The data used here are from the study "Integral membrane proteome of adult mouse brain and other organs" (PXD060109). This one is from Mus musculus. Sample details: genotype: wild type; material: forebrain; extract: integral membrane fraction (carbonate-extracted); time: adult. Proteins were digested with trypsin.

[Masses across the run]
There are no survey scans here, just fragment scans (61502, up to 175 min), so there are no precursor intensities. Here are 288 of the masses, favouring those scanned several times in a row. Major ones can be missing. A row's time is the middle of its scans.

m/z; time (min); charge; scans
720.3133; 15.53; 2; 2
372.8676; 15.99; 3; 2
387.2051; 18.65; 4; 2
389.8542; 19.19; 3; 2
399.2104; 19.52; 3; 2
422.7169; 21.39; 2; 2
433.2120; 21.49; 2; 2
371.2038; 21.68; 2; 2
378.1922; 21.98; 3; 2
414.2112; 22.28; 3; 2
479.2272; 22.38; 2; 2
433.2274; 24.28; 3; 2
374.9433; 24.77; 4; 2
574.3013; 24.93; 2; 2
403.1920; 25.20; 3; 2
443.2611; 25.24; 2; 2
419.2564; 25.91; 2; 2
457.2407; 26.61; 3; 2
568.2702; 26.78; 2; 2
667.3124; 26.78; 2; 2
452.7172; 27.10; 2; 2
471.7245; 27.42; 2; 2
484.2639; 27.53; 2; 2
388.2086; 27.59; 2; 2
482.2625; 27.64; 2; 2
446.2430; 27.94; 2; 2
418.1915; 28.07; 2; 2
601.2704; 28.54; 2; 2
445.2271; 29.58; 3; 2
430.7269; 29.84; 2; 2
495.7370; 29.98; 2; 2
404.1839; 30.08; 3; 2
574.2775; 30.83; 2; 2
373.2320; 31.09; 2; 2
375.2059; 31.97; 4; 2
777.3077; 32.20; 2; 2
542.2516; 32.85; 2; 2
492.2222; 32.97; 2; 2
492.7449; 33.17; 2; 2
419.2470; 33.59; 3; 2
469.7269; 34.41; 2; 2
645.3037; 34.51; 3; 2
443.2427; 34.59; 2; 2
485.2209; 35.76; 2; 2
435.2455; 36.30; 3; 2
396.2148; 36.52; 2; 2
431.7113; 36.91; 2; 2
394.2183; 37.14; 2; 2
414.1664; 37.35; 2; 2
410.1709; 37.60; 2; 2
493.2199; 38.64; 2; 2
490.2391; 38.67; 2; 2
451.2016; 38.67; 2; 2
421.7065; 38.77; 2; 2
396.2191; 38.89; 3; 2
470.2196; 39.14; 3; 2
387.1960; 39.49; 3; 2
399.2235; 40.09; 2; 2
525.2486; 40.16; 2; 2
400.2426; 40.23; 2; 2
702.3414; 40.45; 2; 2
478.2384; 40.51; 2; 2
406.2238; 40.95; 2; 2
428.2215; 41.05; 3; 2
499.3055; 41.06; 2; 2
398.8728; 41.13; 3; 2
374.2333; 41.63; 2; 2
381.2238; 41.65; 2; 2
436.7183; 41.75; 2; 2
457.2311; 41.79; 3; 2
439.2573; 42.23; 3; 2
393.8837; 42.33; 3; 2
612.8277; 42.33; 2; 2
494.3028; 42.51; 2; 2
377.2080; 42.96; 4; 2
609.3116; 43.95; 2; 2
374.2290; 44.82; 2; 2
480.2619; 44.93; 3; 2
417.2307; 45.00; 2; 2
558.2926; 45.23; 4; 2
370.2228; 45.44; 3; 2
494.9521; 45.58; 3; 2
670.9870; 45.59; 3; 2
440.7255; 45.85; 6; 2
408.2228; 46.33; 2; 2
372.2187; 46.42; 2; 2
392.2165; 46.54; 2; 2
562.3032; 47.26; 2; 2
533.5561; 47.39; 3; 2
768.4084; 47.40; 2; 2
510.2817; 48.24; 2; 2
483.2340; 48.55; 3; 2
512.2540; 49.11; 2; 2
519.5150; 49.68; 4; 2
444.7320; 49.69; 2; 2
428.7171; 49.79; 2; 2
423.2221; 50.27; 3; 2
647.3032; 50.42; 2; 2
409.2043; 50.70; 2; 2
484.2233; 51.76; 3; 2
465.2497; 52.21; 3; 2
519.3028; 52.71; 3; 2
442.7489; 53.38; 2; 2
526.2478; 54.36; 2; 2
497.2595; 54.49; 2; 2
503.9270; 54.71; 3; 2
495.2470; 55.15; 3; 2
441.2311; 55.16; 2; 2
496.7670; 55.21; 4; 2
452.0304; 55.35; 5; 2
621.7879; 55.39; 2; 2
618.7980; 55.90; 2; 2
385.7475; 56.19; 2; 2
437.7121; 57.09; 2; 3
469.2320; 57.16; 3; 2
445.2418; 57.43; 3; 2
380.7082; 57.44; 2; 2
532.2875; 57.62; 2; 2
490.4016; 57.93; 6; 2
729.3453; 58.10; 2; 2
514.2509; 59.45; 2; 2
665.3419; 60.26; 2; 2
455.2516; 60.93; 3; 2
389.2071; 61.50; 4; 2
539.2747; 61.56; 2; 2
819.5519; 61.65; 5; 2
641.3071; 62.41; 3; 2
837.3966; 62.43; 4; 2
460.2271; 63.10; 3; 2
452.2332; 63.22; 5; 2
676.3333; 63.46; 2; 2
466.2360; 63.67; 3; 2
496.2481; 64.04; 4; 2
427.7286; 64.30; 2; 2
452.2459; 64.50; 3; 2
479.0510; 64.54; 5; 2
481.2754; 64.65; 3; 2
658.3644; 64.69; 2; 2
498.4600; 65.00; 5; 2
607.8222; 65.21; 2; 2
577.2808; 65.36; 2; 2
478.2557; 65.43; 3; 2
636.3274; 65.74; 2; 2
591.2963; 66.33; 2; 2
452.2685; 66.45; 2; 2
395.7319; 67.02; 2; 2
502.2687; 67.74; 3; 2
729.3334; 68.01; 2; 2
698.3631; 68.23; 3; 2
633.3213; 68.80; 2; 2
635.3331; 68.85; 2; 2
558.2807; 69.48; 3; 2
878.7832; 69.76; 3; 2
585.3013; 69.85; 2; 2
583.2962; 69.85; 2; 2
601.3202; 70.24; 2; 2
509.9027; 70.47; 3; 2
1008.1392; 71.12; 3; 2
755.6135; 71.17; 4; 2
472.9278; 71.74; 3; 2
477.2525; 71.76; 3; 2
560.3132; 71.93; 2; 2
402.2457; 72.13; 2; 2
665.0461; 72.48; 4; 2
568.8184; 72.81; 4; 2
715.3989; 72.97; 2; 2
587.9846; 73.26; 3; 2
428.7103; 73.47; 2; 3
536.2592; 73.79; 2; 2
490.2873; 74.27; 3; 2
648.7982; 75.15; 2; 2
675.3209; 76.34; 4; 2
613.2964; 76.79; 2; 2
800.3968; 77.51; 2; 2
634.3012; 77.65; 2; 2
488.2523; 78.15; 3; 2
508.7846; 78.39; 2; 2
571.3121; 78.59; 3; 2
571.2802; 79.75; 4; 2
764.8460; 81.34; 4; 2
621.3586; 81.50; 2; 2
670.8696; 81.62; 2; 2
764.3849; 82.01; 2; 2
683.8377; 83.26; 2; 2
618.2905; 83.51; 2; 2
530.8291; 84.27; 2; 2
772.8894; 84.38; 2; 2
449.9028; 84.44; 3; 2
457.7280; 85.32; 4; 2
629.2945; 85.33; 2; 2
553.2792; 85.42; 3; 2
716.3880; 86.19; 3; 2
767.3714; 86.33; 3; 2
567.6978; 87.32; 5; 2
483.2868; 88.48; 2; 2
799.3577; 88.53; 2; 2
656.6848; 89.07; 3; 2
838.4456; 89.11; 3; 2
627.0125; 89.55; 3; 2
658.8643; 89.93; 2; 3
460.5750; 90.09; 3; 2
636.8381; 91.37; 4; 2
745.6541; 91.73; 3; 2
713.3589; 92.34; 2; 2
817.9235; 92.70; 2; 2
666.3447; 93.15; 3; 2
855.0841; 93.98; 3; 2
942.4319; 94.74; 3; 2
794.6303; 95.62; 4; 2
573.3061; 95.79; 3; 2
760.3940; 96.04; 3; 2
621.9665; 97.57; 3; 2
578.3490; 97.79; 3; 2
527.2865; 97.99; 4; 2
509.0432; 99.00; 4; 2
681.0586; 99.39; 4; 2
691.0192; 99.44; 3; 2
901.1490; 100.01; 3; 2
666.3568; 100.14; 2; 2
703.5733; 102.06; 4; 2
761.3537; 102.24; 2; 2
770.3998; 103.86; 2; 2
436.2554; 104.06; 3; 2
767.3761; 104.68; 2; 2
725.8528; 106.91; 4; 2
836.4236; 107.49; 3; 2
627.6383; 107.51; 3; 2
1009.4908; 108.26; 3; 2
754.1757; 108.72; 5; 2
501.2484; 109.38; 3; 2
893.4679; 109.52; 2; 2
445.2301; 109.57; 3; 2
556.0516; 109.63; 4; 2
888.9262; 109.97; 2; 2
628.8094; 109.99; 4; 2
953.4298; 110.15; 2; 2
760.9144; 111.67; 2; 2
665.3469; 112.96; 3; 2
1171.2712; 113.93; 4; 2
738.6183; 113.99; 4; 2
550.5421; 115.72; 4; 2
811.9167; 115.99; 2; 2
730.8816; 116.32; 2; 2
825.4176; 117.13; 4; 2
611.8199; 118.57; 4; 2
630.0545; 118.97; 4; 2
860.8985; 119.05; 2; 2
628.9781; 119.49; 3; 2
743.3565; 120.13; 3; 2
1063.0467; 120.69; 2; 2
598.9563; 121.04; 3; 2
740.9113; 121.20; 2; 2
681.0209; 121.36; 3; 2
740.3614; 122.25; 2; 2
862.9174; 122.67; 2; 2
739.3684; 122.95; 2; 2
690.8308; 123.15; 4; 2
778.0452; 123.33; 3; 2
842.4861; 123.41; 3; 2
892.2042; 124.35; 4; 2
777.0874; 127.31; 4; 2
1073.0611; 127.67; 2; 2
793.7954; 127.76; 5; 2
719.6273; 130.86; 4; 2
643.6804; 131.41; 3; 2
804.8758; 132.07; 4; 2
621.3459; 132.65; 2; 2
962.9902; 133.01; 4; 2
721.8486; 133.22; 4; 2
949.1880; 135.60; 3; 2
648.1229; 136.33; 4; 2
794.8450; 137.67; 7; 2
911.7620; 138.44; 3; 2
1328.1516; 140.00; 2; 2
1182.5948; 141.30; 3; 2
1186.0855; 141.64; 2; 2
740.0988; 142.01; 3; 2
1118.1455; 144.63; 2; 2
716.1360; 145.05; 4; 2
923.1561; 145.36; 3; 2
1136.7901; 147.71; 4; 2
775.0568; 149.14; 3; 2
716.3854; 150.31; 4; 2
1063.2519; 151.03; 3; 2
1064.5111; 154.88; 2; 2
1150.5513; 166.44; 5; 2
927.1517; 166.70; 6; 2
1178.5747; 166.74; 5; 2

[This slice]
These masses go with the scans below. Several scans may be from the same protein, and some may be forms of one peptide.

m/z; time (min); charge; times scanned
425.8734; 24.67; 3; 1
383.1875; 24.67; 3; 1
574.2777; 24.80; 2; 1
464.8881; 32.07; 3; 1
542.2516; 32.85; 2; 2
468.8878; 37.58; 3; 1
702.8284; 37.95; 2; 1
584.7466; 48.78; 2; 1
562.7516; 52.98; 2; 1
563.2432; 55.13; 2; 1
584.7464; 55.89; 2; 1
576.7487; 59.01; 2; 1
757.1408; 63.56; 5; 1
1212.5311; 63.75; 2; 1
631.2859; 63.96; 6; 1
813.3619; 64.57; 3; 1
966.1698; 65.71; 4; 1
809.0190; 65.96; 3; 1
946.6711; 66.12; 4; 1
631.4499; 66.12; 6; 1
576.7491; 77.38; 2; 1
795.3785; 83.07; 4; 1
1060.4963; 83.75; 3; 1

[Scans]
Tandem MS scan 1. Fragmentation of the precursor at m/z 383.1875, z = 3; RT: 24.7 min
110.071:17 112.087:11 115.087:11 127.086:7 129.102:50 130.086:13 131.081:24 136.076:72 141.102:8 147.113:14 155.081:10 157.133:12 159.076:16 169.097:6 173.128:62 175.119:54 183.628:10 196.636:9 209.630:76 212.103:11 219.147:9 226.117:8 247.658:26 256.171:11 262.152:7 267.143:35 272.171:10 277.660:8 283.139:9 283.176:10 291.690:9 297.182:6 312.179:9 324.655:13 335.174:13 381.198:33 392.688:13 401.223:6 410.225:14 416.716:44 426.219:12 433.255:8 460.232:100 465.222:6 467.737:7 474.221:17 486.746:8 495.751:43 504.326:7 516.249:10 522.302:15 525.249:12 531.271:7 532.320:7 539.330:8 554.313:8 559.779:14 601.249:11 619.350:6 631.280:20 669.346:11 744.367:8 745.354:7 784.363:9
Fragment annotation: 175.12 [y1 +R]; 312.18 [y2 +H]; 426.22 [y3 +N]; 554.31 [y4 +K]; 277.66 [y4^2]; 669.35 [y5 +D]; 335.17 [y5^2]; 784.36 [y6 +D]; 392.69 [y6^2]; 474.22 [y7^2 +Y]; 465.22 [y7-18^2]; 173.13 [a2]; 110.07 [imm. H]; 112.09 [imm. R-17]; 136.08 [imm. Y]
Peptide call: SIYDDKNHR (confidence 0.99)
Source protein: Excitatory amino acid transporter 2 (Slc1a2, P43006)

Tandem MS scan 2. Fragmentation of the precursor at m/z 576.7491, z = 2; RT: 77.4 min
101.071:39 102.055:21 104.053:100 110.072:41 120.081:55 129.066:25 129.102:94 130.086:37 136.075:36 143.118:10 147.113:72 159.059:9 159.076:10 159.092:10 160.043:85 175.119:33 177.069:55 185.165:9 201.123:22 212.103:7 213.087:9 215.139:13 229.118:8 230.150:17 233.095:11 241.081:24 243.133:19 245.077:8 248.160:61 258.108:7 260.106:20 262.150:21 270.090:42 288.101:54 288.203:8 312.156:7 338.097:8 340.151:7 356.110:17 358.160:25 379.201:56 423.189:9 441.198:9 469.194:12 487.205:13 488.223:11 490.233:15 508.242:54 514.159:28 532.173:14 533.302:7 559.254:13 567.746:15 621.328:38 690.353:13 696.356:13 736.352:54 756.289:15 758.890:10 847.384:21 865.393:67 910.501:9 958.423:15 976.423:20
Fragment annotation: 147.11 [y1 +K]; 248.16 [y2 +T]; 379.20 [y3 +M]; 508.24 [y4 +E]; 621.33 [y5 +I]; 736.35 [y6 +D]; 865.39 [y7 +E]; 160.04 [b1 +[+27.9949]-M]; 288.10 [b2 +Q]; 532.17 [b4 +ED]; 129.10 [y1-18]; 130.09 [y1-17]; 230.15 [y2-18]; 490.23 [y4-18]; 847.38 [y7-18]; 976.42 [y8-17]; 488.22 [y8-18^2]; 270.09 [b2-18]; 514.16 [b4-18]; 756.29 [b6-18]; 260.11 [a2]; 567.75 [prec-18^2]; 201.12 [internal-DI-28]; 215.14 [internal-IE-28]; 229.12 [internal-DI]; 233.10 [internal-MT]; 243.13 [internal-IE]; 245.08 [internal-ED]; 258.11 [internal-QE]; 340.15 [internal-EDI-18]; 358.16 [internal-EDI]; 487.21 [internal-EDIE]; 101.07 [imm. Q]; 102.06 [imm. E]; 104.05 [imm. M]
Peptide call: [+27.9949]-MQEDIEMTK (confidence 0.90)
Source protein: Excitatory amino acid transporter 2 (Slc1a2, P43006)

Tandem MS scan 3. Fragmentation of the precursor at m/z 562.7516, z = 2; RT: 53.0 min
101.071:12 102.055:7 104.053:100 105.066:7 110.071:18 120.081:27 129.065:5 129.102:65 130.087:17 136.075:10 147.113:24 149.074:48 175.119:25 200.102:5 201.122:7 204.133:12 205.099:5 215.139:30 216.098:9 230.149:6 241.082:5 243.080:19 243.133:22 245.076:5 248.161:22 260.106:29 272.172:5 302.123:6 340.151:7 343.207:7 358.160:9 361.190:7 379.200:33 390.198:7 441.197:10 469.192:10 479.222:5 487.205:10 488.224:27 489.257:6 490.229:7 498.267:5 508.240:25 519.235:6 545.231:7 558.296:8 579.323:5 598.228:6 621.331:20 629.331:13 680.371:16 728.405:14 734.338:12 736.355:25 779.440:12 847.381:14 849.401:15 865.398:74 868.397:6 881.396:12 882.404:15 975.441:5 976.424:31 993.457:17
Against scan 2, the neutral mass is about 27.99 Da lighter. The peaks in common include that scan's y1, y2, y3, y4, y5, y6 and y7. Moved by the same mass: scan 2's b2 to 260.11.
Fragment annotation: 147.11 [y1 +K]; 248.16 [y2 +T]; 379.20 [y3 +M]; 508.24 [y4 +E]; 621.33 [y5 +I]; 736.36 [y6 +D]; 865.40 [y7 +E]; 993.46 [y8 +Q]; 260.11 [b2 +MQ]; 129.10 [y1-18]; 130.09 [y1-17]; 230.15 [y2-18]; 361.19 [y3-18]; 490.23 [y4-18]; 847.38 [y7-18]; 975.44 [y8-18]; 976.42 [y8-17]; 488.22 [y8-18^2]; 243.08 [b2-17]; 215.14 [internal-IE-28]; 243.13 [internal-IE]; 245.08 [internal-ED]; 340.15 [internal-EDI-18]; 358.16 [internal-EDI]; 487.21 [internal-EDIE]; 101.07 [imm. Q]; 102.06 [imm. E]; 104.05 [imm. M]
Peptide call: MQEDIEMTK (confidence 0.99)
Source protein: Excitatory amino acid transporter 2 (Slc1a2, P43006)
Likely co-fragmented peptide: GAAM[+15.9949]VTAVAYR, 2+, precursor 563.29. Ions: 129.07 [b2]; 175.12 [y1]; 200.10 [b3]; 579.32 [y5]; 680.37 [y6]; 779.44 [y7]

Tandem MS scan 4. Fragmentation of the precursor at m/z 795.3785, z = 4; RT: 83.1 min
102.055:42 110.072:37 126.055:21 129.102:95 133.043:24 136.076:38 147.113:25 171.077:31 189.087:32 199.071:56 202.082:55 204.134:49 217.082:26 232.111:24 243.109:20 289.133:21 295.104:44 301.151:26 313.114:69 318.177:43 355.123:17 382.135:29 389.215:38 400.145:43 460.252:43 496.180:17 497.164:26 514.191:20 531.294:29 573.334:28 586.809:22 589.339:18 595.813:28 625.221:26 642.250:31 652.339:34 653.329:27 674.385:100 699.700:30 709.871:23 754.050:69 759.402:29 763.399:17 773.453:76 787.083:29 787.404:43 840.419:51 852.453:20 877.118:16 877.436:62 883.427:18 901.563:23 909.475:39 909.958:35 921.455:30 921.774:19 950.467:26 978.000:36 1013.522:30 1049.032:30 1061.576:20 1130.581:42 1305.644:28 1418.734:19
Fragment annotation: 147.11 [y1 +K]; 204.13 [y2 +G]; 318.18 [y3 +N]; 389.22 [y4 +A]; 460.25 [y5 +A]; 573.33 [y6 +L]; 674.39 [y7 +T]; 773.45 [y8 +V]; 1061.58 [y10 +C[+57.0215]K]; 531.29 [y10^2]; 595.81 [y11^2 +E]; 1305.64 [y12 +D]; 653.33 [y12^2]; 1418.73 [y13 +I]; 709.87 [y13^2]; 759.40 [y14^2 +V]; 852.45 [y16^2 +SV]; 909.48 [y17^2 +N]; 978.00 [y18^2 +H]; 652.34 [y18^3]; 1013.52 [y19^2 +A]; 1049.03 [y20^2 +A]; 699.70 [y20^3]; 1130.58 [y21^2 +Y]; 754.05 [y21^3]; 787.08 [y22^3 +V]; 840.42 [y23^3 +C[+57.0215]]; 217.08 [b2 +ES]; 129.10 [y1-18]; 301.15 [y3-17]; 586.81 [y11-18^2]; 199.07 [b2-18]; 313.11 [b3-18]; 400.15 [b4-18]; 514.19 [b5-18]; 642.25 [b6-18]; 102.06 [a1]; 189.09 [a2]; 202.08 [internal-SN]; 243.11 [internal-NQ]; 289.13 [internal-C[+57.0215]K]; 110.07 [imm. H]; 133.04 [imm. C(cam)]; 136.08 [imm. Y]
Peptide call: ESNSNQC[+57.0215]VYAAHNSVVIDEC[+57.0215]KVTLAANGK (confidence 0.99)
Source protein: Excitatory amino acid transporter 2 (Slc1a2, P43006)

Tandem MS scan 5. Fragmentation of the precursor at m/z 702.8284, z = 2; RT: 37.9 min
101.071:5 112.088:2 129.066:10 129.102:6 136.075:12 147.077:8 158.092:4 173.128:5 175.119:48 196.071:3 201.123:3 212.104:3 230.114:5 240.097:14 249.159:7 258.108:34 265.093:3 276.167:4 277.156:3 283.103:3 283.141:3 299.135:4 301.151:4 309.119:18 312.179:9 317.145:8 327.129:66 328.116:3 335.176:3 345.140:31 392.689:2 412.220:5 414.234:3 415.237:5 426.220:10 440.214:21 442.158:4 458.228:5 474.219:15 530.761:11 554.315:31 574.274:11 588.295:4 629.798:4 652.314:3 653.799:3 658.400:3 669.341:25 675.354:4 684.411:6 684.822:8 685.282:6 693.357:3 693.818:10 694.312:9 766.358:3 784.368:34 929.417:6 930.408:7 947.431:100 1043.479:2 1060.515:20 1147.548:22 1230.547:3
Against scan 1, this peptide measures about 257.10 Da heavier. The peaks in common include scan 1's y2, y3, y4, y5, y5^2, y6, y6^2 and y7^2.
Fragment annotation: 175.12 [y1 +R]; 312.18 [y2 +H]; 426.22 [y3 +N]; 554.32 [y4 +K]; 669.34 [y5 +D]; 335.18 [y5^2]; 784.37 [y6 +D]; 392.69 [y6^2]; 947.43 [y7 +Y]; 474.22 [y7^2]; 1060.52 [y8 +I]; 530.76 [y8^2]; 1147.55 [y9 +S]; 574.27 [y9^2]; 258.11 [b2 +[+27.9949]-TQ]; 345.14 [b3 +S]; 458.23 [b4 +I]; 1230.55 [b10]; 158.09 [y1-17]; 652.31 [y5-17]; 766.36 [y6-18]; 929.42 [y7-18]; 930.41 [y7-17]; 629.80 [y10-17^2]; 240.10 [b2-18]; 327.13 [b3-18]; 328.12 [b3-17]; 440.21 [b4-18]; 230.11 [a2]; 317.15 [a3]; 693.82 [prec-18^2]; 694.31 [prec-17^2]; 173.13 [internal-SI-28]; 201.12 [internal-SI]; 249.16 [internal-IY-28]; 277.16 [internal-IY]; 101.07 [imm. Q]; 112.09 [imm. R-17]; 136.08 [imm. Y]
Peptide call: [+27.9949]-TQSIYDDKNHR (confidence 0.90)
Source protein: Excitatory amino acid transporter 2 (Slc1a2, P43006)

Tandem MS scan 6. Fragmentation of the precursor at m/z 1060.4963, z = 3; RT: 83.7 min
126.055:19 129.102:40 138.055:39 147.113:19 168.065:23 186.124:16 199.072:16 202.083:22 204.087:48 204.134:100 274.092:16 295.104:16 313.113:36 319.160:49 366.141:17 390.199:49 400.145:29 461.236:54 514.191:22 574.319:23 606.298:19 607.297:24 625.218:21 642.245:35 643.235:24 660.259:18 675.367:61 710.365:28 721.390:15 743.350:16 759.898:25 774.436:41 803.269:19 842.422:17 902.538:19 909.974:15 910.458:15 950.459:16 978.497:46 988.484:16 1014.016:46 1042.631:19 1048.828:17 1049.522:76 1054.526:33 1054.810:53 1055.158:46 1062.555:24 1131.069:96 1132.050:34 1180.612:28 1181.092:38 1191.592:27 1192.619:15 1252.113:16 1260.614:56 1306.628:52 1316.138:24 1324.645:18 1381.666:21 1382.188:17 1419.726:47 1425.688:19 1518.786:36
Compared with scan 4, the neutral mass is about 0.98 Da heavier. Shared peaks include that scan's y1 and y2. Shifted by that mass: scan 4's y3 to 319.16, y4 to 390.20, y5 to 461.24, y6 to 574.32, y7 to 675.37.
Fragment annotation: 147.11 [y1 +K]; 204.13 [y2 +G]; 319.16 [y3 +N[+0.9840]]; 390.20 [y4 +A]; 461.24 [y5 +A]; 574.32 [y6 +L]; 675.37 [y7 +T]; 774.44 [y8 +V]; 902.54 [y9 +K]; 1062.56 [y10 +C[+57.0215]]; 1306.63 [y12 +DE]; 1419.73 [y13 +I]; 710.37 [y13^2]; 1518.79 [y14 +V]; 759.90 [y14^2]; 909.97 [y17^2 +NSV]; 978.50 [y18^2 +H]; 1014.02 [y19^2 +A]; 1131.07 [y21^2 +YA]; 1180.61 [y22^2 +V]; 1260.61 [y23^2 +C[+57.0215]]; 1324.65 [y24^2 +Q]; 1381.67 [y25^2 +N]; 950.46 [y26^3 +S]; 660.26 [b6]; 129.10 [y1-18]; 186.12 [y2-18]; 1252.11 [y23-17^2]; 1316.14 [y24-17^2]; 199.07 [b2-18]; 313.11 [b3-18]; 400.15 [b4-18]; 514.19 [b5-18]; 642.25 [b6-18]; 643.24 [b6-17]; 803.27 [b7-17]; 1054.81 [prec-17^3]; 202.08 [internal-SN]
Peptide call: ESNSNQC[+57.0215]VYAAHNSVVIDEC[+57.0215]KVTLAAN[+0.9840]GK (confidence 0.99)
Source protein: Excitatory amino acid transporter 2 (Slc1a2, P43006)

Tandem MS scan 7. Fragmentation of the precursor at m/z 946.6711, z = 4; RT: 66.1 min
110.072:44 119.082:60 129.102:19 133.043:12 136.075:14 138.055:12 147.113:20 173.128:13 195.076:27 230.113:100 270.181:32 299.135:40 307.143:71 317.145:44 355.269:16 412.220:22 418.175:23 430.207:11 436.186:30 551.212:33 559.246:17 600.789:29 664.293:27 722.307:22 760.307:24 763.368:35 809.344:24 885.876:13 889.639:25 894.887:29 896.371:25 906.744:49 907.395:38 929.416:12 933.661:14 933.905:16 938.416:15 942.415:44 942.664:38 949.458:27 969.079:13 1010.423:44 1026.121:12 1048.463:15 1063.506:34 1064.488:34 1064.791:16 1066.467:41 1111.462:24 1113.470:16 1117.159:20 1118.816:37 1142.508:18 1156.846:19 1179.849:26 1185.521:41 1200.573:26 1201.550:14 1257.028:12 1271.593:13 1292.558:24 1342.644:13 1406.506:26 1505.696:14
Fragment annotation: 147.11 [y1 +K]; 307.14 [y2 +C[+57.0215]]; 436.19 [y3 +E]; 551.21 [y4 +D]; 664.29 [y5 +I]; 763.37 [y6 +V]; 949.46 [y8 +SV]; 1063.51 [y9 +N]; 1200.57 [y10 +H]; 600.79 [y10^2]; 1271.59 [y11 +A]; 1342.64 [y12 +A]; 1505.70 [y13 +Y]; 230.11 [b2 +TQ]; 317.15 [b3 +S]; 1066.47 [b9]; 907.40 [b23^3]; 129.10 [y1-18]; 418.18 [y3-18]; 938.42 [y16-17^2]; 299.14 [b3-18]; 412.22 [b4-18]; 1048.46 [b9-18]; 1185.52 [b10-18]; 110.07 [imm. H]; 133.04 [imm. C(cam)]; 136.08 [imm. Y]
Peptide call: TQSIYDDKN[+0.9840]HRESNSNQC[+57.0215]VYAAHNSVVIDEC[+57.0215]K isolated at M+1 (confidence 0.35); TQSIYDDKNHRESNSN[+0.9840]QC[+57.0215]VYAAHNSVVIDEC[+57.0215]K isolated at M+1 (confidence 0.25); TQSIYDDKNHRESN[+0.9840]SNQC[+57.0215]VYAAHNSVVIDEC[+57.0215]K isolated at M+1 (confidence 0.20); TQSIYDDKNHRESNSNQ[+0.9840]C[+57.0215]VYAAHNSVVIDEC[+57.0215]K isolated at M+1 (confidence 0.05); another sequence or form (confidence 0.15)
Source protein: Excitatory amino acid transporter 2 (Slc1a2, P43006)

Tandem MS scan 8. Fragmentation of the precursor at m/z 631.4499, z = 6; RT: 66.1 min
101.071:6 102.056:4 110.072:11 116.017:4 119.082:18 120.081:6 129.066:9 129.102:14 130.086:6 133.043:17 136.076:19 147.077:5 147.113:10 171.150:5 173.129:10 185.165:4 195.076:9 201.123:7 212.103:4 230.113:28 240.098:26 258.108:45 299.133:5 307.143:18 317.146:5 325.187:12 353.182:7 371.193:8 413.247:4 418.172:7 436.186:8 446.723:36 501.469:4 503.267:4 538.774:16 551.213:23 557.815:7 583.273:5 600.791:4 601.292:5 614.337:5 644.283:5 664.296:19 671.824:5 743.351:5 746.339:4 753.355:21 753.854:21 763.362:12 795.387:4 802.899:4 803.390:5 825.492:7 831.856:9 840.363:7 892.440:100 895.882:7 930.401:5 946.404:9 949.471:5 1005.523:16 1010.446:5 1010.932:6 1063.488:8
Fragment annotation: 147.11 [y1 +K]; 307.14 [y2 +C[+57.0215]]; 436.19 [y3 +E]; 551.21 [y4 +D]; 664.30 [y5 +I]; 763.36 [y6 +V]; 949.47 [y8 +SV]; 600.79 [y10^2 +HN]; 671.82 [y12^2 +AA]; 753.36 [y13^2 +Y]; 230.11 [b2 +TQ]; 317.15 [b3 +S]; 129.10 [y1-18]; 130.09 [y1-17]; 418.17 [y3-18]; 746.34 [y6-17]; 212.10 [b2-18]; 299.13 [b3-18]; 101.07 [imm. Q]; 102.06 [imm. E]; 110.07 [imm. H]; 133.04 [imm. C(cam)]; 136.08 [imm. Y]; 601.29 [y10^2 13C]; 753.85 [y13^2 13C]
Peptide call: TQSIYDDKNHRESNSN[+0.9840]QC[+57.0215]VYAAHNSVVIDEC[+57.0215]K isolated at M+1 (confidence 0.30); TQSIYDDKNHRESN[+0.9840]SNQC[+57.0215]VYAAHNSVVIDEC[+57.0215]K isolated at M+1 (confidence 0.25); TQSIYDDKN[+0.9840]HRESNSNQC[+57.0215]VYAAHNSVVIDEC[+57.0215]K isolated at M+1 (confidence 0.20); TQSIYDDKNHRESNSNQ[+0.9840]C[+57.0215]VYAAHNSVVIDEC[+57.0215]K isolated at M+1 (confidence 0.05); another sequence or form (confidence 0.20)
Source protein: Excitatory amino acid transporter 2 (Slc1a2, P43006)

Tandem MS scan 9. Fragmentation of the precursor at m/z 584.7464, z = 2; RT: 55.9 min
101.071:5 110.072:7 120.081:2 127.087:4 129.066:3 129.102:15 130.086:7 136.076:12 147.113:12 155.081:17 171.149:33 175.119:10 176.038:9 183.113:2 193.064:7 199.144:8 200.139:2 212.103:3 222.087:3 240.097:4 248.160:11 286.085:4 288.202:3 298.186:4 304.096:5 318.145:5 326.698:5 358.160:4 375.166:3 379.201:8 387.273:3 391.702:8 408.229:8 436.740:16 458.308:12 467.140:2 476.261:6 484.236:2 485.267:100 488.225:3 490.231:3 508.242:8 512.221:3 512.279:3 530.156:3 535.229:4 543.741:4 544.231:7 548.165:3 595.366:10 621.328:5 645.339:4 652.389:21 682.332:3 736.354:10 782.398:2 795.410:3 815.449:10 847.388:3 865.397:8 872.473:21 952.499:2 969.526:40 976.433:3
Compared with scan 2, this peptide measures about 15.99 Da heavier. Shared peaks include that scan's y1, y2, y3, y4, y5, y6 and y7. Moved by the same mass: that scan's b1 to 176.04, b2 to 304.10, b4 to 548.17.
Fragment annotation: 147.11 [y1 +K]; 248.16 [y2 +T]; 379.20 [y3 +M]; 508.24 [y4 +E]; 621.33 [y5 +I]; 736.35 [y6 +D]; 865.40 [y7 +E]; 176.04 [b1 +[+27.9949]-M[+15.9949]]; 304.10 [b2 +Q]; 548.17 [b4 +ED]; 129.10 [y1-18]; 130.09 [y1-17]; 490.23 [y4-18]; 847.39 [y7-18]; 976.43 [y8-17]; 488.23 [y8-18^2]; 240.10 [b2-64]; 286.09 [b2-18]; 530.16 [b4-18]; 101.07 [imm. Q]
Peptide call: [+27.9949]-M[+15.9949]QEDIEMTK (confidence 0.90)
Source protein: Excitatory amino acid transporter 2 (Slc1a2, P43006)

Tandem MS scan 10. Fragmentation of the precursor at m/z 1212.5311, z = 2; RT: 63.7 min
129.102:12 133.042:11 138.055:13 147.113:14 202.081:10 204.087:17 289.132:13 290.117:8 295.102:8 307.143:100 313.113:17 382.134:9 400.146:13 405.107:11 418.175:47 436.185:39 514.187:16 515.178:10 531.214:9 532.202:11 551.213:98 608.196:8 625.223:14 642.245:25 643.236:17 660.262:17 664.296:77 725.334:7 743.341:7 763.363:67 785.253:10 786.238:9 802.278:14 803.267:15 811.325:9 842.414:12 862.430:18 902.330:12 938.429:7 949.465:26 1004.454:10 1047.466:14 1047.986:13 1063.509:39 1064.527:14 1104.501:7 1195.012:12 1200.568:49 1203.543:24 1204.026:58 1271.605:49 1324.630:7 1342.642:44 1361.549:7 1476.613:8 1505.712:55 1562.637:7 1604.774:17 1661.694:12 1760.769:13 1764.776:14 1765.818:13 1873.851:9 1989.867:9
Relative to scan 4, the neutral mass is about 754.44 Da lighter. Recurring here: scan 4's y1. Shifted by that mass: that scan's y10 to 307.14 (y2 here), y12 to 551.21 (y4 here), y13 to 664.30 (y5 here).
Fragment annotation: 147.11 [y1 +K]; 307.14 [y2 +C[+57.0215]]; 436.19 [y3 +E]; 551.21 [y4 +D]; 664.30 [y5 +I]; 763.36 [y6 +V]; 862.43 [y7 +V]; 949.47 [y8 +S]; 1063.51 [y9 +N]; 1200.57 [y10 +H]; 1271.61 [y11 +A]; 1342.64 [y12 +A]; 1505.71 [y13 +Y]; 1604.77 [y14 +V]; 1047.47 [y18^2]; 1104.50 [y19^2 +N]; 532.20 [b5]; 660.26 [b6 +Q]; 1361.55 [b12]; 1562.64 [b14 +NS]; 1661.69 [b15 +V]; 1760.77 [b16 +V]; 1873.85 [b17 +I]; 129.10 [y1-18]; 289.13 [y2-18]; 290.12 [y2-17]; 418.18 [y3-18]; 1324.63 [y12-18]; 938.43 [y16-17^2]; 1989.87 [y17-17]; 313.11 [b3-18]; 400.15 [b4-18]; 514.19 [b5-18]; 515.18 [b5-17]; 642.25 [b6-18]; 643.24 [b6-17]; 802.28 [b7-18]; 803.27 [b7-17]; 902.33 [b8-17]; 1204.03 [prec-17^2]; 202.08 [internal-SN]; 405.11 [internal-DEC[+57.0215]]; 133.04 [imm. C(cam)]
Peptide call: ESNSNQC[+57.0215]VYAAHNSVVIDEC[+57.0215]K (confidence 0.99)
Source protein: Excitatory amino acid transporter 2 (Slc1a2, P43006)

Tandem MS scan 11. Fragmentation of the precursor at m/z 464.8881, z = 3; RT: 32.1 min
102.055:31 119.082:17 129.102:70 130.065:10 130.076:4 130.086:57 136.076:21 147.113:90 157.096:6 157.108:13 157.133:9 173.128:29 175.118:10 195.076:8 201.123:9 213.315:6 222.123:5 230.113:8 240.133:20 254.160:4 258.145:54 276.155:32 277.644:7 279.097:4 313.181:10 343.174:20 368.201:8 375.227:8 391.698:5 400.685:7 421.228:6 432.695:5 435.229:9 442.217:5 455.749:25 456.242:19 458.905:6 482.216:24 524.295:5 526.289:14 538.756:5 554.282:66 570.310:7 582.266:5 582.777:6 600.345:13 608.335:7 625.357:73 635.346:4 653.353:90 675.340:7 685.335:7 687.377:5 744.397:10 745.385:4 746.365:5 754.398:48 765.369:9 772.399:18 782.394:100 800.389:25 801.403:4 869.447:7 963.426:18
Fragment annotation: 175.12 [y1 +R]; 442.22 [y3 +NH[+15.9949]]; 570.31 [y4 +K]; 685.34 [y5 +D]; 343.17 [y5^2]; 400.69 [y6^2 +D]; 963.43 [y7 +Y]; 482.22 [y7^2]; 538.76 [y8^2 +I]; 230.11 [b2 +TQ]; 157.11 [y1-18]; 136.08 [imm. Y]
Peptide call: TQSIYDDKNH[+15.9949]R (confidence 0.40); another sequence or form (confidence 0.60)
Source protein: Excitatory amino acid transporter 2 (Slc1a2, P43006), if the peptide is right

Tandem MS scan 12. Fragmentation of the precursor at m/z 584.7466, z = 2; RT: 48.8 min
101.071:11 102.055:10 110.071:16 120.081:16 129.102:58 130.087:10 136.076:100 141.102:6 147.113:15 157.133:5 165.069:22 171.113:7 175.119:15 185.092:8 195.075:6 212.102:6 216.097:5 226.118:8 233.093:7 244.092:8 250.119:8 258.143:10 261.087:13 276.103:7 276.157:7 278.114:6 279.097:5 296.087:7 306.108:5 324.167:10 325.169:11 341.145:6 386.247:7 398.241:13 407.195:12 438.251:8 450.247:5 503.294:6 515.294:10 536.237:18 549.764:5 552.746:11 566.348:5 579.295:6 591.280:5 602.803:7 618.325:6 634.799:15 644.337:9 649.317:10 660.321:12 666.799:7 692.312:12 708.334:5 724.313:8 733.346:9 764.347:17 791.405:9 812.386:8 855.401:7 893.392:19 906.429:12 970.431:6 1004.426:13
Fragment annotation: 147.11 [y1 +K]; 276.16 [y2 +T[+27.9949]]; 407.20 [y3 +M]; 536.24 [y4 +E]; 649.32 [y5 +I]; 325.17 [y5^2]; 764.35 [y6 +D]; 893.39 [y7 +E]; 276.10 [b2 +M[+15.9949]Q]; 129.10 [y1-18]; 130.09 [y1-17]; 258.14 [y2-18]; 1004.43 [y8-17]; 212.10 [b2-64]; 341.15 [b3-64]; 552.75 [prec-64^2]; 101.07 [imm. Q]; 102.06 [imm. E]
Peptide call: M[+15.9949]QEDIEMT[+27.9949]K (confidence 0.90)
Source protein: Excitatory amino acid transporter 2 (Slc1a2, P43006)

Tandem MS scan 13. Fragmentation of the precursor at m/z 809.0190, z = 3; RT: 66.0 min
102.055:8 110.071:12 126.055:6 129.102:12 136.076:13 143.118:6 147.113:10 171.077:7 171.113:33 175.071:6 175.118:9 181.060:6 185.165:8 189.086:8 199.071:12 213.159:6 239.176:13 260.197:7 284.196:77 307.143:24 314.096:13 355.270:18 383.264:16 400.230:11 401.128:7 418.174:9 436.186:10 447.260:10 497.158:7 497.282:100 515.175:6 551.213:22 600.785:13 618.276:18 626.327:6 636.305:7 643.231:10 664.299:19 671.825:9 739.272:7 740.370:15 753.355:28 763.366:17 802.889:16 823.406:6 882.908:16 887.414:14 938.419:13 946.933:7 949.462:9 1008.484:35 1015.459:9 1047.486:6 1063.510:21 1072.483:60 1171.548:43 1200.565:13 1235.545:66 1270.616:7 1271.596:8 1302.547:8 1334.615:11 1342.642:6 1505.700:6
Compared with scan 10, the neutral mass is about 0.99 Da heavier. Shared peaks include that scan's y5, y6, y8, y9, y10, y11, y12 and y13.
Fragment annotation: 147.11 [y1 +K]; 307.14 [y2 +C[+57.0215]]; 436.19 [y3 +E]; 551.21 [y4 +D]; 664.30 [y5 +I]; 763.37 [y6 +V]; 949.46 [y8 +SV]; 1063.51 [y9 +N]; 1200.57 [y10 +H]; 600.79 [y10^2]; 1271.60 [y11 +A]; 636.31 [y11^2]; 1342.64 [y12 +A]; 671.83 [y12^2]; 1505.70 [y13 +Y]; 753.36 [y13^2]; 802.89 [y14^2 +V]; 882.91 [y15^2 +C[+57.0215]]; 946.93 [y16^2 +Q]; 129.10 [y1-18]; 418.17 [y3-18]; 938.42 [y16-17^2]; 199.07 [b2-18]; 314.10 [b3-18]; 401.13 [b4-18]; 515.18 [b5-18]; 643.23 [b6-18]; 102.06 [a1]; 189.09 [a2]; 110.07 [imm. H]; 136.08 [imm. Y]
Peptide call: ESN[+0.9840]SNQC[+57.0215]VYAAHNSVVIDEC[+57.0215]K (confidence 0.98)
Source protein: Excitatory amino acid transporter 2 (Slc1a2, P43006)

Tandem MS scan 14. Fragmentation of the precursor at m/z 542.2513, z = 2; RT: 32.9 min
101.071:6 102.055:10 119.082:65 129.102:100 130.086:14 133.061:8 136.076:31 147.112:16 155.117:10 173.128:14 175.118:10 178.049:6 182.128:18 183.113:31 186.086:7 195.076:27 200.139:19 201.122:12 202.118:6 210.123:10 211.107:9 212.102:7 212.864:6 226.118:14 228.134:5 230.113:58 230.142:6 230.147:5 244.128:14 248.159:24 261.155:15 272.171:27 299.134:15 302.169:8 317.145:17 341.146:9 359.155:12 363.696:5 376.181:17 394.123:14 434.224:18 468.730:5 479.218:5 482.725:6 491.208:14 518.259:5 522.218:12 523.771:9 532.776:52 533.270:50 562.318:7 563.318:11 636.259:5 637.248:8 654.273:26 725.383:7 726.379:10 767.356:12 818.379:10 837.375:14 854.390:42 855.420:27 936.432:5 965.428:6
Fragment annotation: 133.06 [y1 +N]; 261.16 [y2 +K]; 376.18 [y3 +D]; 491.21 [y4 +D]; 654.27 [y5 +Y]; 767.36 [y6 +I]; 854.39 [y7 +S]; 230.11 [b2 +TQ]; 317.15 [b3 +S]; 244.13 [y2-17]; 359.16 [y3-17]; 636.26 [y5-18]; 637.25 [y5-17]; 965.43 [y8-17]; 482.73 [y8-18^2]; 212.10 [b2-18]; 299.13 [b3-18]; 202.12 [a2]; 394.12 [internal-YDD]; 522.22 [internal-YDDK]; 101.07 [imm. Q]; 136.08 [imm. Y]
Peptide call: TQSIYDDKN (confidence 0.99)
Source protein: Excitatory amino acid transporter 2 (Slc1a2, P43006)

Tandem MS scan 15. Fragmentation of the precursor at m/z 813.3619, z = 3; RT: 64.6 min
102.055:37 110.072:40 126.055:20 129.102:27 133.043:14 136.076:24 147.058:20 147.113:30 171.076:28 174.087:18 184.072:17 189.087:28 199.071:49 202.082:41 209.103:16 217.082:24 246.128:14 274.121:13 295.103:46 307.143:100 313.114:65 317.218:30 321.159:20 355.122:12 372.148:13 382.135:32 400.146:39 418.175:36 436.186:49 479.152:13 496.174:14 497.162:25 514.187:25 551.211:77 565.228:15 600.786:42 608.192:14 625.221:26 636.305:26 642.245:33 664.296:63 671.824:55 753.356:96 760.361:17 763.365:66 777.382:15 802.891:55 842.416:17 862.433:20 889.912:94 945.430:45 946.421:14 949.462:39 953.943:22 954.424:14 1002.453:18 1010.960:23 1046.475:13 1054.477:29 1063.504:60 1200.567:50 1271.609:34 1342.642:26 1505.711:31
Against scan 10, the neutral mass is about 14.02 Da heavier. Recurring here: that scan's y6, y7, y8, y9, y10, y11, y12 and y13. Moved by the same mass, divided by the ion's charge: that scan's y18^2 to 1054.48.
Fragment annotation: 147.11 [y1 +K]; 307.14 [y2 +C[+57.0215]]; 436.19 [y3 +E]; 551.21 [y4 +D]; 664.30 [y5 +I]; 763.37 [y6 +V]; 862.43 [y7 +V]; 949.46 [y8 +S]; 1063.50 [y9 +N]; 1200.57 [y10 +H]; 600.79 [y10^2]; 1271.61 [y11 +A]; 636.31 [y11^2]; 1342.64 [y12 +A]; 671.82 [y12^2]; 1505.71 [y13 +Y]; 753.36 [y13^2]; 802.89 [y14^2 +V]; 889.91 [y15^2 +C[+71.0371]]; 953.94 [y16^2 +Q]; 1010.96 [y17^2 +N]; 1054.48 [y18^2 +S]; 217.08 [b2 +ES]; 129.10 [y1-18]; 418.18 [y3-18]; 1046.48 [y9-17]; 945.43 [y16-17^2]; 1002.45 [y17-17^2]; 199.07 [b2-18]; 313.11 [b3-18]; 400.15 [b4-18]; 514.19 [b5-18]; 642.25 [b6-18]; 102.06 [a1]; 189.09 [a2]; 174.09 [internal-SN-28]; 184.07 [internal-SN-18]; 202.08 [internal-SN]; 209.10 [internal-AH]; 246.13 [internal-C[+71.0371]V-28]; 274.12 [internal-C[+71.0371]V]; 110.07 [imm. H]; 133.04 [imm. C(cam)]; 136.08 [imm. Y]
Peptide call: ESNSNQC[+71.0371]VYAAHNSVVIDEC[+57.0215]K (confidence 0.90)
Source protein: Excitatory amino acid transporter 2 (Slc1a2, P43006)

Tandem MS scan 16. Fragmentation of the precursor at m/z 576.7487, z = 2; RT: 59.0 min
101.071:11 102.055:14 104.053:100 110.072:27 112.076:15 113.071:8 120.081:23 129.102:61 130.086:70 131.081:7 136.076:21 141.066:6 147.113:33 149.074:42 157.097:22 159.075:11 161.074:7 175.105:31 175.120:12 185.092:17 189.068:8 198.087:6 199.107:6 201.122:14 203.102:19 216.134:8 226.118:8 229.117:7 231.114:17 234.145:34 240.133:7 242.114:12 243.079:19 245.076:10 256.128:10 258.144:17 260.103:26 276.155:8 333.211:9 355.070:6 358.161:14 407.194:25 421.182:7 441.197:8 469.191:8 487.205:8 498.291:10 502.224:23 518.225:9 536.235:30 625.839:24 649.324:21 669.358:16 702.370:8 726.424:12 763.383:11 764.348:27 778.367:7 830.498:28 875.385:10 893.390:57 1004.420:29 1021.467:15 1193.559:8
Compared with scan 12, the neutral mass is about 16.00 Da lighter. The peaks in common include scan 12's y1, y2, y3, y4, y5, y6 and y7. Moved by the same mass: that scan's b2 to 260.10.
Fragment annotation: 147.11 [y1 +K]; 276.16 [y2 +T[+27.9949]]; 407.19 [y3 +M]; 536.24 [y4 +E]; 649.32 [y5 +I]; 764.35 [y6 +D]; 893.39 [y7 +E]; 260.10 [b2 +MQ]; 129.10 [y1-18]; 130.09 [y1-17]; 258.14 [y2-18]; 518.23 [y4-18]; 875.39 [y7-18]; 1004.42 [y8-17]; 502.22 [y8-18^2]; 243.08 [b2-17]; 201.12 [internal-DI-28]; 229.12 [internal-DI]; 245.08 [internal-ED]; 358.16 [internal-EDI]; 487.21 [internal-EDIE]; 101.07 [imm. Q]; 102.06 [imm. E]; 104.05 [imm. M]
Peptide call: MQEDIEMT[+27.9949]K (confidence 0.90)
Source protein: Excitatory amino acid transporter 2 (Slc1a2, P43006)

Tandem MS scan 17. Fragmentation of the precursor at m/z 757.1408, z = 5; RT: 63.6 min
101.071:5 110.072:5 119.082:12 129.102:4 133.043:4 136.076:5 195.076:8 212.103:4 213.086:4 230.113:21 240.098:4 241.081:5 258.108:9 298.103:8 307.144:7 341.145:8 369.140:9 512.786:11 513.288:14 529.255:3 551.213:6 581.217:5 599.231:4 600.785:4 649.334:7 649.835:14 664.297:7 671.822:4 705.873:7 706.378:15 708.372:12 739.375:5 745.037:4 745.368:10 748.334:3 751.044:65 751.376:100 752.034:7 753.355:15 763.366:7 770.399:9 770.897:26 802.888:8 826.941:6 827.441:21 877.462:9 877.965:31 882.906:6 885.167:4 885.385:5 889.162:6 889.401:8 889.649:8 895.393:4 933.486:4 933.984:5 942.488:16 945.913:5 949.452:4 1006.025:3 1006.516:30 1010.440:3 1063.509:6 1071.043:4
Relative to scan 10, the neutral mass is about 1357.62 Da heavier. Recurring here: that scan's y2, y4, y5, y6 and y9.
Fragment annotation: 307.14 [y2 +C[+57.0215]K]; 551.21 [y4 +DE]; 664.30 [y5 +I]; 763.37 [y6 +V]; 1063.51 [y9 +NSV]; 600.79 [y10^2 +H]; 671.82 [y12^2 +AA]; 753.36 [y13^2 +Y]; 802.89 [y14^2 +V]; 882.91 [y15^2 +C[+57.0215]]; 230.11 [b2 +TQ]; 129.10 [y1-18]; 212.10 [b2-18]; 213.09 [b2-17]; 101.07 [imm. Q]; 110.07 [imm. H]; 133.04 [imm. C(cam)]; 136.08 [imm. Y]
Peptide call: TQSIYDDKNHRESNSNQC[+57.0215]VYAAHNSVVIDEC[+57.0215]K (confidence 0.90)
Source protein: Excitatory amino acid transporter 2 (Slc1a2, P43006)

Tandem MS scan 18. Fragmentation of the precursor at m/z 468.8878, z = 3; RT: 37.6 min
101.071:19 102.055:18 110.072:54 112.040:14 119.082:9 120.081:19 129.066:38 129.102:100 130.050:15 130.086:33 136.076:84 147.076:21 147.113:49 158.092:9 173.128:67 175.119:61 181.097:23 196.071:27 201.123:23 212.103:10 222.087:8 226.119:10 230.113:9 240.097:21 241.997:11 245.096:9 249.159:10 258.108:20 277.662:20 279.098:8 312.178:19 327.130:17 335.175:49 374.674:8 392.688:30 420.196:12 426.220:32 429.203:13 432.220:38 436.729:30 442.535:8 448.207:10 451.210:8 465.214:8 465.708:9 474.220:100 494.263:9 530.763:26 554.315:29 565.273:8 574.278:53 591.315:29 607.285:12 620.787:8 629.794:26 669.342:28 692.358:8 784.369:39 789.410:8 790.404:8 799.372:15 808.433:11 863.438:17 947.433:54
Same neutral mass as scan 5, in a different charge state and at about the same time. The peaks in common include that scan's y5, y5^2, y6, y6^2, y7, y7^2, y8^2 and y9^2.
Fragment annotation: 175.12 [y1 +R]; 312.18 [y2 +H]; 426.22 [y3 +N]; 554.32 [y4 +K]; 277.66 [y4^2]; 669.34 [y5 +D]; 335.18 [y5^2]; 784.37 [y6 +D]; 392.69 [y6^2]; 947.43 [y7 +Y]; 474.22 [y7^2]; 530.76 [y8^2 +I]; 574.28 [y9^2 +S]; 130.05 [b1 +[+27.9949]-T]; 258.11 [b2 +Q]; 158.09 [y1-17]; 465.21 [y7-18^2]; 465.71 [y7-17^2]; 565.27 [y9-18^2]; 629.79 [y10-17^2]; 240.10 [b2-18]; 327.13 [b3-18]; 102.06 [a1]; 230.11 [a2]; 173.13 [internal-SI-28]; 201.12 [internal-SI]; 279.10 [internal-YD]; 101.07 [imm. Q]; 110.07 [imm. H]; 136.08 [imm. Y]
Peptide call: [+27.9949]-TQSIYDDKNHR (confidence 0.85); another sequence or form (confidence 0.15)
Source protein: Excitatory amino acid transporter 2 (Slc1a2, P43006)

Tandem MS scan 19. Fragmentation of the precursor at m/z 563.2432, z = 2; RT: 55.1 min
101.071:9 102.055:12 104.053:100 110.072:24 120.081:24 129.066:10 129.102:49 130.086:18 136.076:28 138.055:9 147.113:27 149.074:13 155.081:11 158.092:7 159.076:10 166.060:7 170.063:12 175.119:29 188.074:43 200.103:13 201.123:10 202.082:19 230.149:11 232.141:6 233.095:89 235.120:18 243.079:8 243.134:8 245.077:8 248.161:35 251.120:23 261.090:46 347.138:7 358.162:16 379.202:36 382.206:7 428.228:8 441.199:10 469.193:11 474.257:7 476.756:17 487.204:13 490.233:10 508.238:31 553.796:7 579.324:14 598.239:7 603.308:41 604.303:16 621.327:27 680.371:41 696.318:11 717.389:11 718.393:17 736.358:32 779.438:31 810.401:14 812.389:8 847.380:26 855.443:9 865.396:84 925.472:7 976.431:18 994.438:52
Against scan 3, the neutral mass is about 0.98 Da heavier. Recurring here: that scan's y1, y2, y3, y4, y5, y6 and y7. Moved by the same mass: that scan's b2 to 261.09, y8 to 994.44.
Fragment annotation: 147.11 [y1 +K]; 248.16 [y2 +T]; 379.20 [y3 +M]; 508.24 [y4 +E]; 621.33 [y5 +I]; 736.36 [y6 +D]; 865.40 [y7 +E]; 994.44 [y8 +Q[+0.9840]]; 261.09 [b2 +MQ[+0.9840]]; 129.10 [y1-18]; 130.09 [y1-17]; 230.15 [y2-18]; 490.23 [y4-18]; 604.30 [y5-17]; 847.38 [y7-18]; 976.43 [y8-18]; 243.08 [b2-18]; 233.10 [a2]; 243.13 [internal-IE]; 245.08 [internal-ED]; 358.16 [internal-EDI]; 487.20 [internal-Q[+0.9840]EDI]; 102.06 [imm. E]; 104.05 [imm. M]
Peptide call: MQ[+0.9840]EDIEMTK (confidence 0.99)
Source protein: Excitatory amino acid transporter 2 (Slc1a2, P43006)

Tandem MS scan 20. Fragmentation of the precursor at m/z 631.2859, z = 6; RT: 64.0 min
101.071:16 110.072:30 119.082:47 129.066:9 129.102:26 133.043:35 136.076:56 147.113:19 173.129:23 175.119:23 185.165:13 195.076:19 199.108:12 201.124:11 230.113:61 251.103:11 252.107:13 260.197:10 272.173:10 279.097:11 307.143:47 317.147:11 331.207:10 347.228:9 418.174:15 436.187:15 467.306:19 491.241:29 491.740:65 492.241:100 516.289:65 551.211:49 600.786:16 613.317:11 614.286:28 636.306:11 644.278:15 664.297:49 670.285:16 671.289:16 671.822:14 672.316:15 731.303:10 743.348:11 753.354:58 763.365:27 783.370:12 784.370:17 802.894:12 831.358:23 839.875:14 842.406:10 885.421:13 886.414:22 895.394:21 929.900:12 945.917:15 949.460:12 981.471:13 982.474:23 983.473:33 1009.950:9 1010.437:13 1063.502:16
Fragment annotation: 147.11 [y1 +K]; 307.14 [y2 +C[+57.0215]]; 436.19 [y3 +E]; 551.21 [y4 +D]; 664.30 [y5 +I]; 763.37 [y6 +V]; 949.46 [y8 +SV]; 1063.50 [y9 +N]; 600.79 [y10^2 +H]; 636.31 [y11^2 +A]; 671.82 [y12^2 +A]; 753.35 [y13^2 +Y]; 802.89 [y14^2 +V]; 230.11 [b2 +TQ]; 317.15 [b3 +S]; 945.92 [b16^2]; 1009.95 [b17^2 +Q]; 129.10 [y1-18]; 418.17 [y3-18]; 492.24 [internal-QSIY]; 101.07 [imm. Q]; 110.07 [imm. H]; 133.04 [imm. C(cam)]; 136.08 [imm. Y]
Peptide call: TQSIYDDKNHRESNSN[+0.9840]QC[+57.0215]VYAAHNSVVIDEC[+57.0215]K (confidence 0.35); TQSIYDDKNHRESN[+0.9840]SNQC[+57.0215]VYAAHNSVVIDEC[+57.0215]K (confidence 0.35); TQSIYDDKN[+0.9840]HRESNSNQC[+57.0215]VYAAHNSVVIDEC[+57.0215]K (confidence 0.25)
Source protein: Excitatory amino acid transporter 2 (Slc1a2, P43006)

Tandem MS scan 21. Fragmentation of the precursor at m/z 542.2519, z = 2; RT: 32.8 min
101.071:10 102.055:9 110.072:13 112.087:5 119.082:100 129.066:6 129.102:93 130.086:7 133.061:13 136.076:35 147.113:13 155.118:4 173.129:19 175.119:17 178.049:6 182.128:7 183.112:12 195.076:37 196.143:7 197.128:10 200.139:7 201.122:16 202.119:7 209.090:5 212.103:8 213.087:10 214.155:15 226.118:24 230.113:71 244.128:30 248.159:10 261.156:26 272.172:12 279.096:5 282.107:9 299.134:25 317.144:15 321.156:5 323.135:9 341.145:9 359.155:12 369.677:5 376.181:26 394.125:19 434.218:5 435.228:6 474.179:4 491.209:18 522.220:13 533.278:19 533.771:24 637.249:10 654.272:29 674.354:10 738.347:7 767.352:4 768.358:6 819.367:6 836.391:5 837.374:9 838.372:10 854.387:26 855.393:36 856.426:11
The same precursor as scan 14 and at about the same time. The peaks in common include that scan's b3, y1, y2, y3, y4, y5, y6 and y7.
Fragment annotation: 133.06 [y1 +N]; 261.16 [y2 +K]; 376.18 [y3 +D]; 491.21 [y4 +D]; 654.27 [y5 +Y]; 767.35 [y6 +I]; 854.39 [y7 +S]; 230.11 [b2 +TQ]; 317.14 [b3 +S]; 244.13 [y2-17]; 359.16 [y3-17]; 474.18 [y4-17]; 637.25 [y5-17]; 212.10 [b2-18]; 213.09 [b2-17]; 299.13 [b3-18]; 202.12 [a2]; 394.13 [internal-YDD]; 522.22 [internal-YDDK]; 101.07 [imm. Q]; 136.08 [imm. Y]
Peptide call: TQSIYDDKN (confidence 0.99)
Source protein: Excitatory amino acid transporter 2 (Slc1a2, P43006)

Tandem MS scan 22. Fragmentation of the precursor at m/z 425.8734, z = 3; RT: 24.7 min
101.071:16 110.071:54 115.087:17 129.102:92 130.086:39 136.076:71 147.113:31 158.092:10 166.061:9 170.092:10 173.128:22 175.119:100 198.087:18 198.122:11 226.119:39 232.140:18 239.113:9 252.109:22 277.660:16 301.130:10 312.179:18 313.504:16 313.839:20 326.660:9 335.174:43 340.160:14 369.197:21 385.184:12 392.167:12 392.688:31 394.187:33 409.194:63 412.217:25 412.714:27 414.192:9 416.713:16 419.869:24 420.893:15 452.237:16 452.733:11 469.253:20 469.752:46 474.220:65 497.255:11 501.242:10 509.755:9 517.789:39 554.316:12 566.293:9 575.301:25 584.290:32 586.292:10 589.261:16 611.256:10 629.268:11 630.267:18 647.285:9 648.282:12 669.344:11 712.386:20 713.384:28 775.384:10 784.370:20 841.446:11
Compared with scan 1, the neutral mass is about 128.06 Da heavier. Recurring here: that scan's y2, y4, y4^2, y5, y5^2, y6, y6^2 and y7^2.
Fragment annotation: 175.12 [y1 +R]; 312.18 [y2 +H]; 554.32 [y4 +KN]; 277.66 [y4^2]; 669.34 [y5 +D]; 335.17 [y5^2]; 784.37 [y6 +D]; 392.69 [y6^2]; 474.22 [y7^2 +Y]; 158.09 [y1-17]; 409.19 [y3-17]; 326.66 [y5-17^2]; 198.09 [b2-18]; 589.26 [b5-18]; 101.07 [a1]; 419.87 [prec-18^3]; 110.07 [imm. H]; 136.08 [imm. Y]
Peptide call: QSIYDDKNHR (confidence 0.99)
Source protein: Excitatory amino acid transporter 2 (Slc1a2, P43006)

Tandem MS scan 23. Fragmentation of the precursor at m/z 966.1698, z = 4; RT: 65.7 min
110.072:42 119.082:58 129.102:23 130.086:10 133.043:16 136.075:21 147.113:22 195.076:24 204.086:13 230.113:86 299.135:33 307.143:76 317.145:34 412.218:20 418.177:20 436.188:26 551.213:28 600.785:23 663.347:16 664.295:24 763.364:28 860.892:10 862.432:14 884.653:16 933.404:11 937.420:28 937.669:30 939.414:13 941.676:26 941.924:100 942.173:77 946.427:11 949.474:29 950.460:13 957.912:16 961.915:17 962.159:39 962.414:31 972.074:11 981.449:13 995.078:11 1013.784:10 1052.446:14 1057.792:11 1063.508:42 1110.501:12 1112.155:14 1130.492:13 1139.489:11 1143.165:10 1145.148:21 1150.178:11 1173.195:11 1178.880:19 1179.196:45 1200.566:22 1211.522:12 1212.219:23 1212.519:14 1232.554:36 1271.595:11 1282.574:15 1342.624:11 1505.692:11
Fragment annotation: 147.11 [y1 +K]; 307.14 [y2 +C[+57.0215]]; 436.19 [y3 +E]; 551.21 [y4 +D]; 664.30 [y5 +I]; 763.36 [y6 +V]; 862.43 [y7 +V]; 1063.51 [y9 +NS]; 1200.57 [y10 +H]; 600.79 [y10^2]; 1271.60 [y11 +A]; 1505.69 [y13 +YA]; 1013.78 [y25^3]; 1211.52 [y30^3]; 230.11 [b2 +TQ]; 317.15 [b3 +S]; 129.10 [y1-18]; 130.09 [y1-17]; 418.18 [y3-18]; 299.14 [b3-18]; 412.22 [b4-18]; 1282.57 [b22-98^2]; 941.68 [prec-98^4]; 961.92 [prec-17^4]; 110.07 [imm. H]; 133.04 [imm. C(cam)]; 136.08 [imm. Y]; 941.92 [prec-98^4 13C]; 942.17 [prec-98^4 13C2]; 962.16 [prec-17^4 13C]; 962.41 [prec-17^4 13C2]
Peptide call: TQSIYDDKNHRES[+79.9663]NSNQC[+57.0215]VYAAHNSVVIDEC[+57.0215]K (confidence 0.45); TQSIYDDKNHRESNS[+79.9663]NQC[+57.0215]VYAAHNSVVIDEC[+57.0215]K (confidence 0.45)
Source protein: Excitatory amino acid transporter 2 (Slc1a2, P43006)

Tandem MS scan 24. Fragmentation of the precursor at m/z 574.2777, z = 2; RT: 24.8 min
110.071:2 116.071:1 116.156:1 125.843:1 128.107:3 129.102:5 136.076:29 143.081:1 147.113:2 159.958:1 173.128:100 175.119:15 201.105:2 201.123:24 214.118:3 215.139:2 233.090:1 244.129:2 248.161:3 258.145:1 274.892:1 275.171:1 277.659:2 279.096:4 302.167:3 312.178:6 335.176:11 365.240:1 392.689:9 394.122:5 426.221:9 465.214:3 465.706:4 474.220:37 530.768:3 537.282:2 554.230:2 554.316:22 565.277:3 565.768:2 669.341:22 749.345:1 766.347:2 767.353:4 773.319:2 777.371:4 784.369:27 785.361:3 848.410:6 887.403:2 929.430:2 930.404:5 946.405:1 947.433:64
Same neutral mass as scan 1, in a different charge state and at about the same time. Shared peaks include scan 1's y3, y4, y4^2, y5, y5^2, y6, y6^2 and y7^2.
Fragment annotation: 175.12 [y1 +R]; 312.18 [y2 +H]; 426.22 [y3 +N]; 554.32 [y4 +K]; 277.66 [y4^2]; 669.34 [y5 +D]; 335.18 [y5^2]; 784.37 [y6 +D]; 392.69 [y6^2]; 947.43 [y7 +Y]; 474.22 [y7^2]; 201.12 [b2 +SI]; 929.43 [y7-18]; 930.40 [y7-17]; 465.21 [y7-18^2]; 465.71 [y7-17^2]; 173.13 [a2]; 565.28 [prec-18^2]; 565.77 [prec-17^2]; 244.13 [internal-DK]; 279.10 [internal-YD]; 394.12 [internal-YDD]; 110.07 [imm. H]; 136.08 [imm. Y]
Peptide call: SIYDDKNHR (confidence 0.99)
Source protein: Excitatory amino acid transporter 2 (Slc1a2, P43006)

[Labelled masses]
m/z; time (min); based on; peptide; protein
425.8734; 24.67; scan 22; QSIYDDKNHR; Slc1a2
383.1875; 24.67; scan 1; SIYDDKNHR; Slc1a2
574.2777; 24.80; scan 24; SIYDDKNHR; Slc1a2
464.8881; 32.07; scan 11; TQSIYDDKNH[+15.9949]R (only a guess); Slc1a2, if the peptide is right
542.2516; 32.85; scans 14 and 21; TQSIYDDKN; Slc1a2
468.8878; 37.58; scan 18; [+27.9949]-TQSIYDDKNHR; Slc1a2
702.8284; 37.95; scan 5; [+27.9949]-TQSIYDDKNHR; Slc1a2
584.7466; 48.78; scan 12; M[+15.9949]QEDIEMT[+27.9949]K; Slc1a2
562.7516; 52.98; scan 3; MQEDIEMTK; Slc1a2
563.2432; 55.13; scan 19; MQ[+0.9840]EDIEMTK; Slc1a2
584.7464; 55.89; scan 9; [+27.9949]-M[+15.9949]QEDIEMTK; Slc1a2
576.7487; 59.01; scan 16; MQEDIEMT[+27.9949]K; Slc1a2
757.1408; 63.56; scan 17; TQSIYDDKNHRESNSNQC[+57.0215]VYAAHNSVVIDEC[+57.0215]K; Slc1a2
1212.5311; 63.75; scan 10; ESNSNQC[+57.0215]VYAAHNSVVIDEC[+57.0215]K; Slc1a2
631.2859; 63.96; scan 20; TQSIYDDKNHRESNSN[+0.9840]QC[+57.0215]VYAAHNSVVIDEC[+57.0215]K (site uncertain); Slc1a2
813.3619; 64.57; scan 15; ESNSNQC[+71.0371]VYAAHNSVVIDEC[+57.0215]K; Slc1a2
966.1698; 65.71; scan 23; TQSIYDDKNHRES[+79.9663]NSNQC[+57.0215]VYAAHNSVVIDEC[+57.0215]K (site uncertain); Slc1a2
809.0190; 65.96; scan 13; ESN[+0.9840]SNQC[+57.0215]VYAAHNSVVIDEC[+57.0215]K; Slc1a2
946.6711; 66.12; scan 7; TQSIYDDKN[+0.9840]HRESNSNQC[+57.0215]VYAAHNSVVIDEC[+57.0215]K isolated at M+1 (uncertain); Slc1a2
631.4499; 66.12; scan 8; TQSIYDDKNHRESNSN[+0.9840]QC[+57.0215]VYAAHNSVVIDEC[+57.0215]K isolated at M+1 (uncertain); Slc1a2
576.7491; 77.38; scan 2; [+27.9949]-MQEDIEMTK; Slc1a2
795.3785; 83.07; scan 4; ESNSNQC[+57.0215]VYAAHNSVVIDEC[+57.0215]KVTLAANGK; Slc1a2
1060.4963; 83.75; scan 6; ESNSNQC[+57.0215]VYAAHNSVVIDEC[+57.0215]KVTLAAN[+0.9840]GK; Slc1a2

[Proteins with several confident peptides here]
- Scans 1, 2, 3, 4, 5, 6, 7, 8, 9, 10, 12, 13, 14, 15, 16, 17, 18, 19, 20, 21, 22, 23 and 24: 8 peptides of Excitatory amino acid transporter 2 (Slc1a2, P43006). These scans cover residues 509-557 of its 572 residues. Scan 11 may belong here too.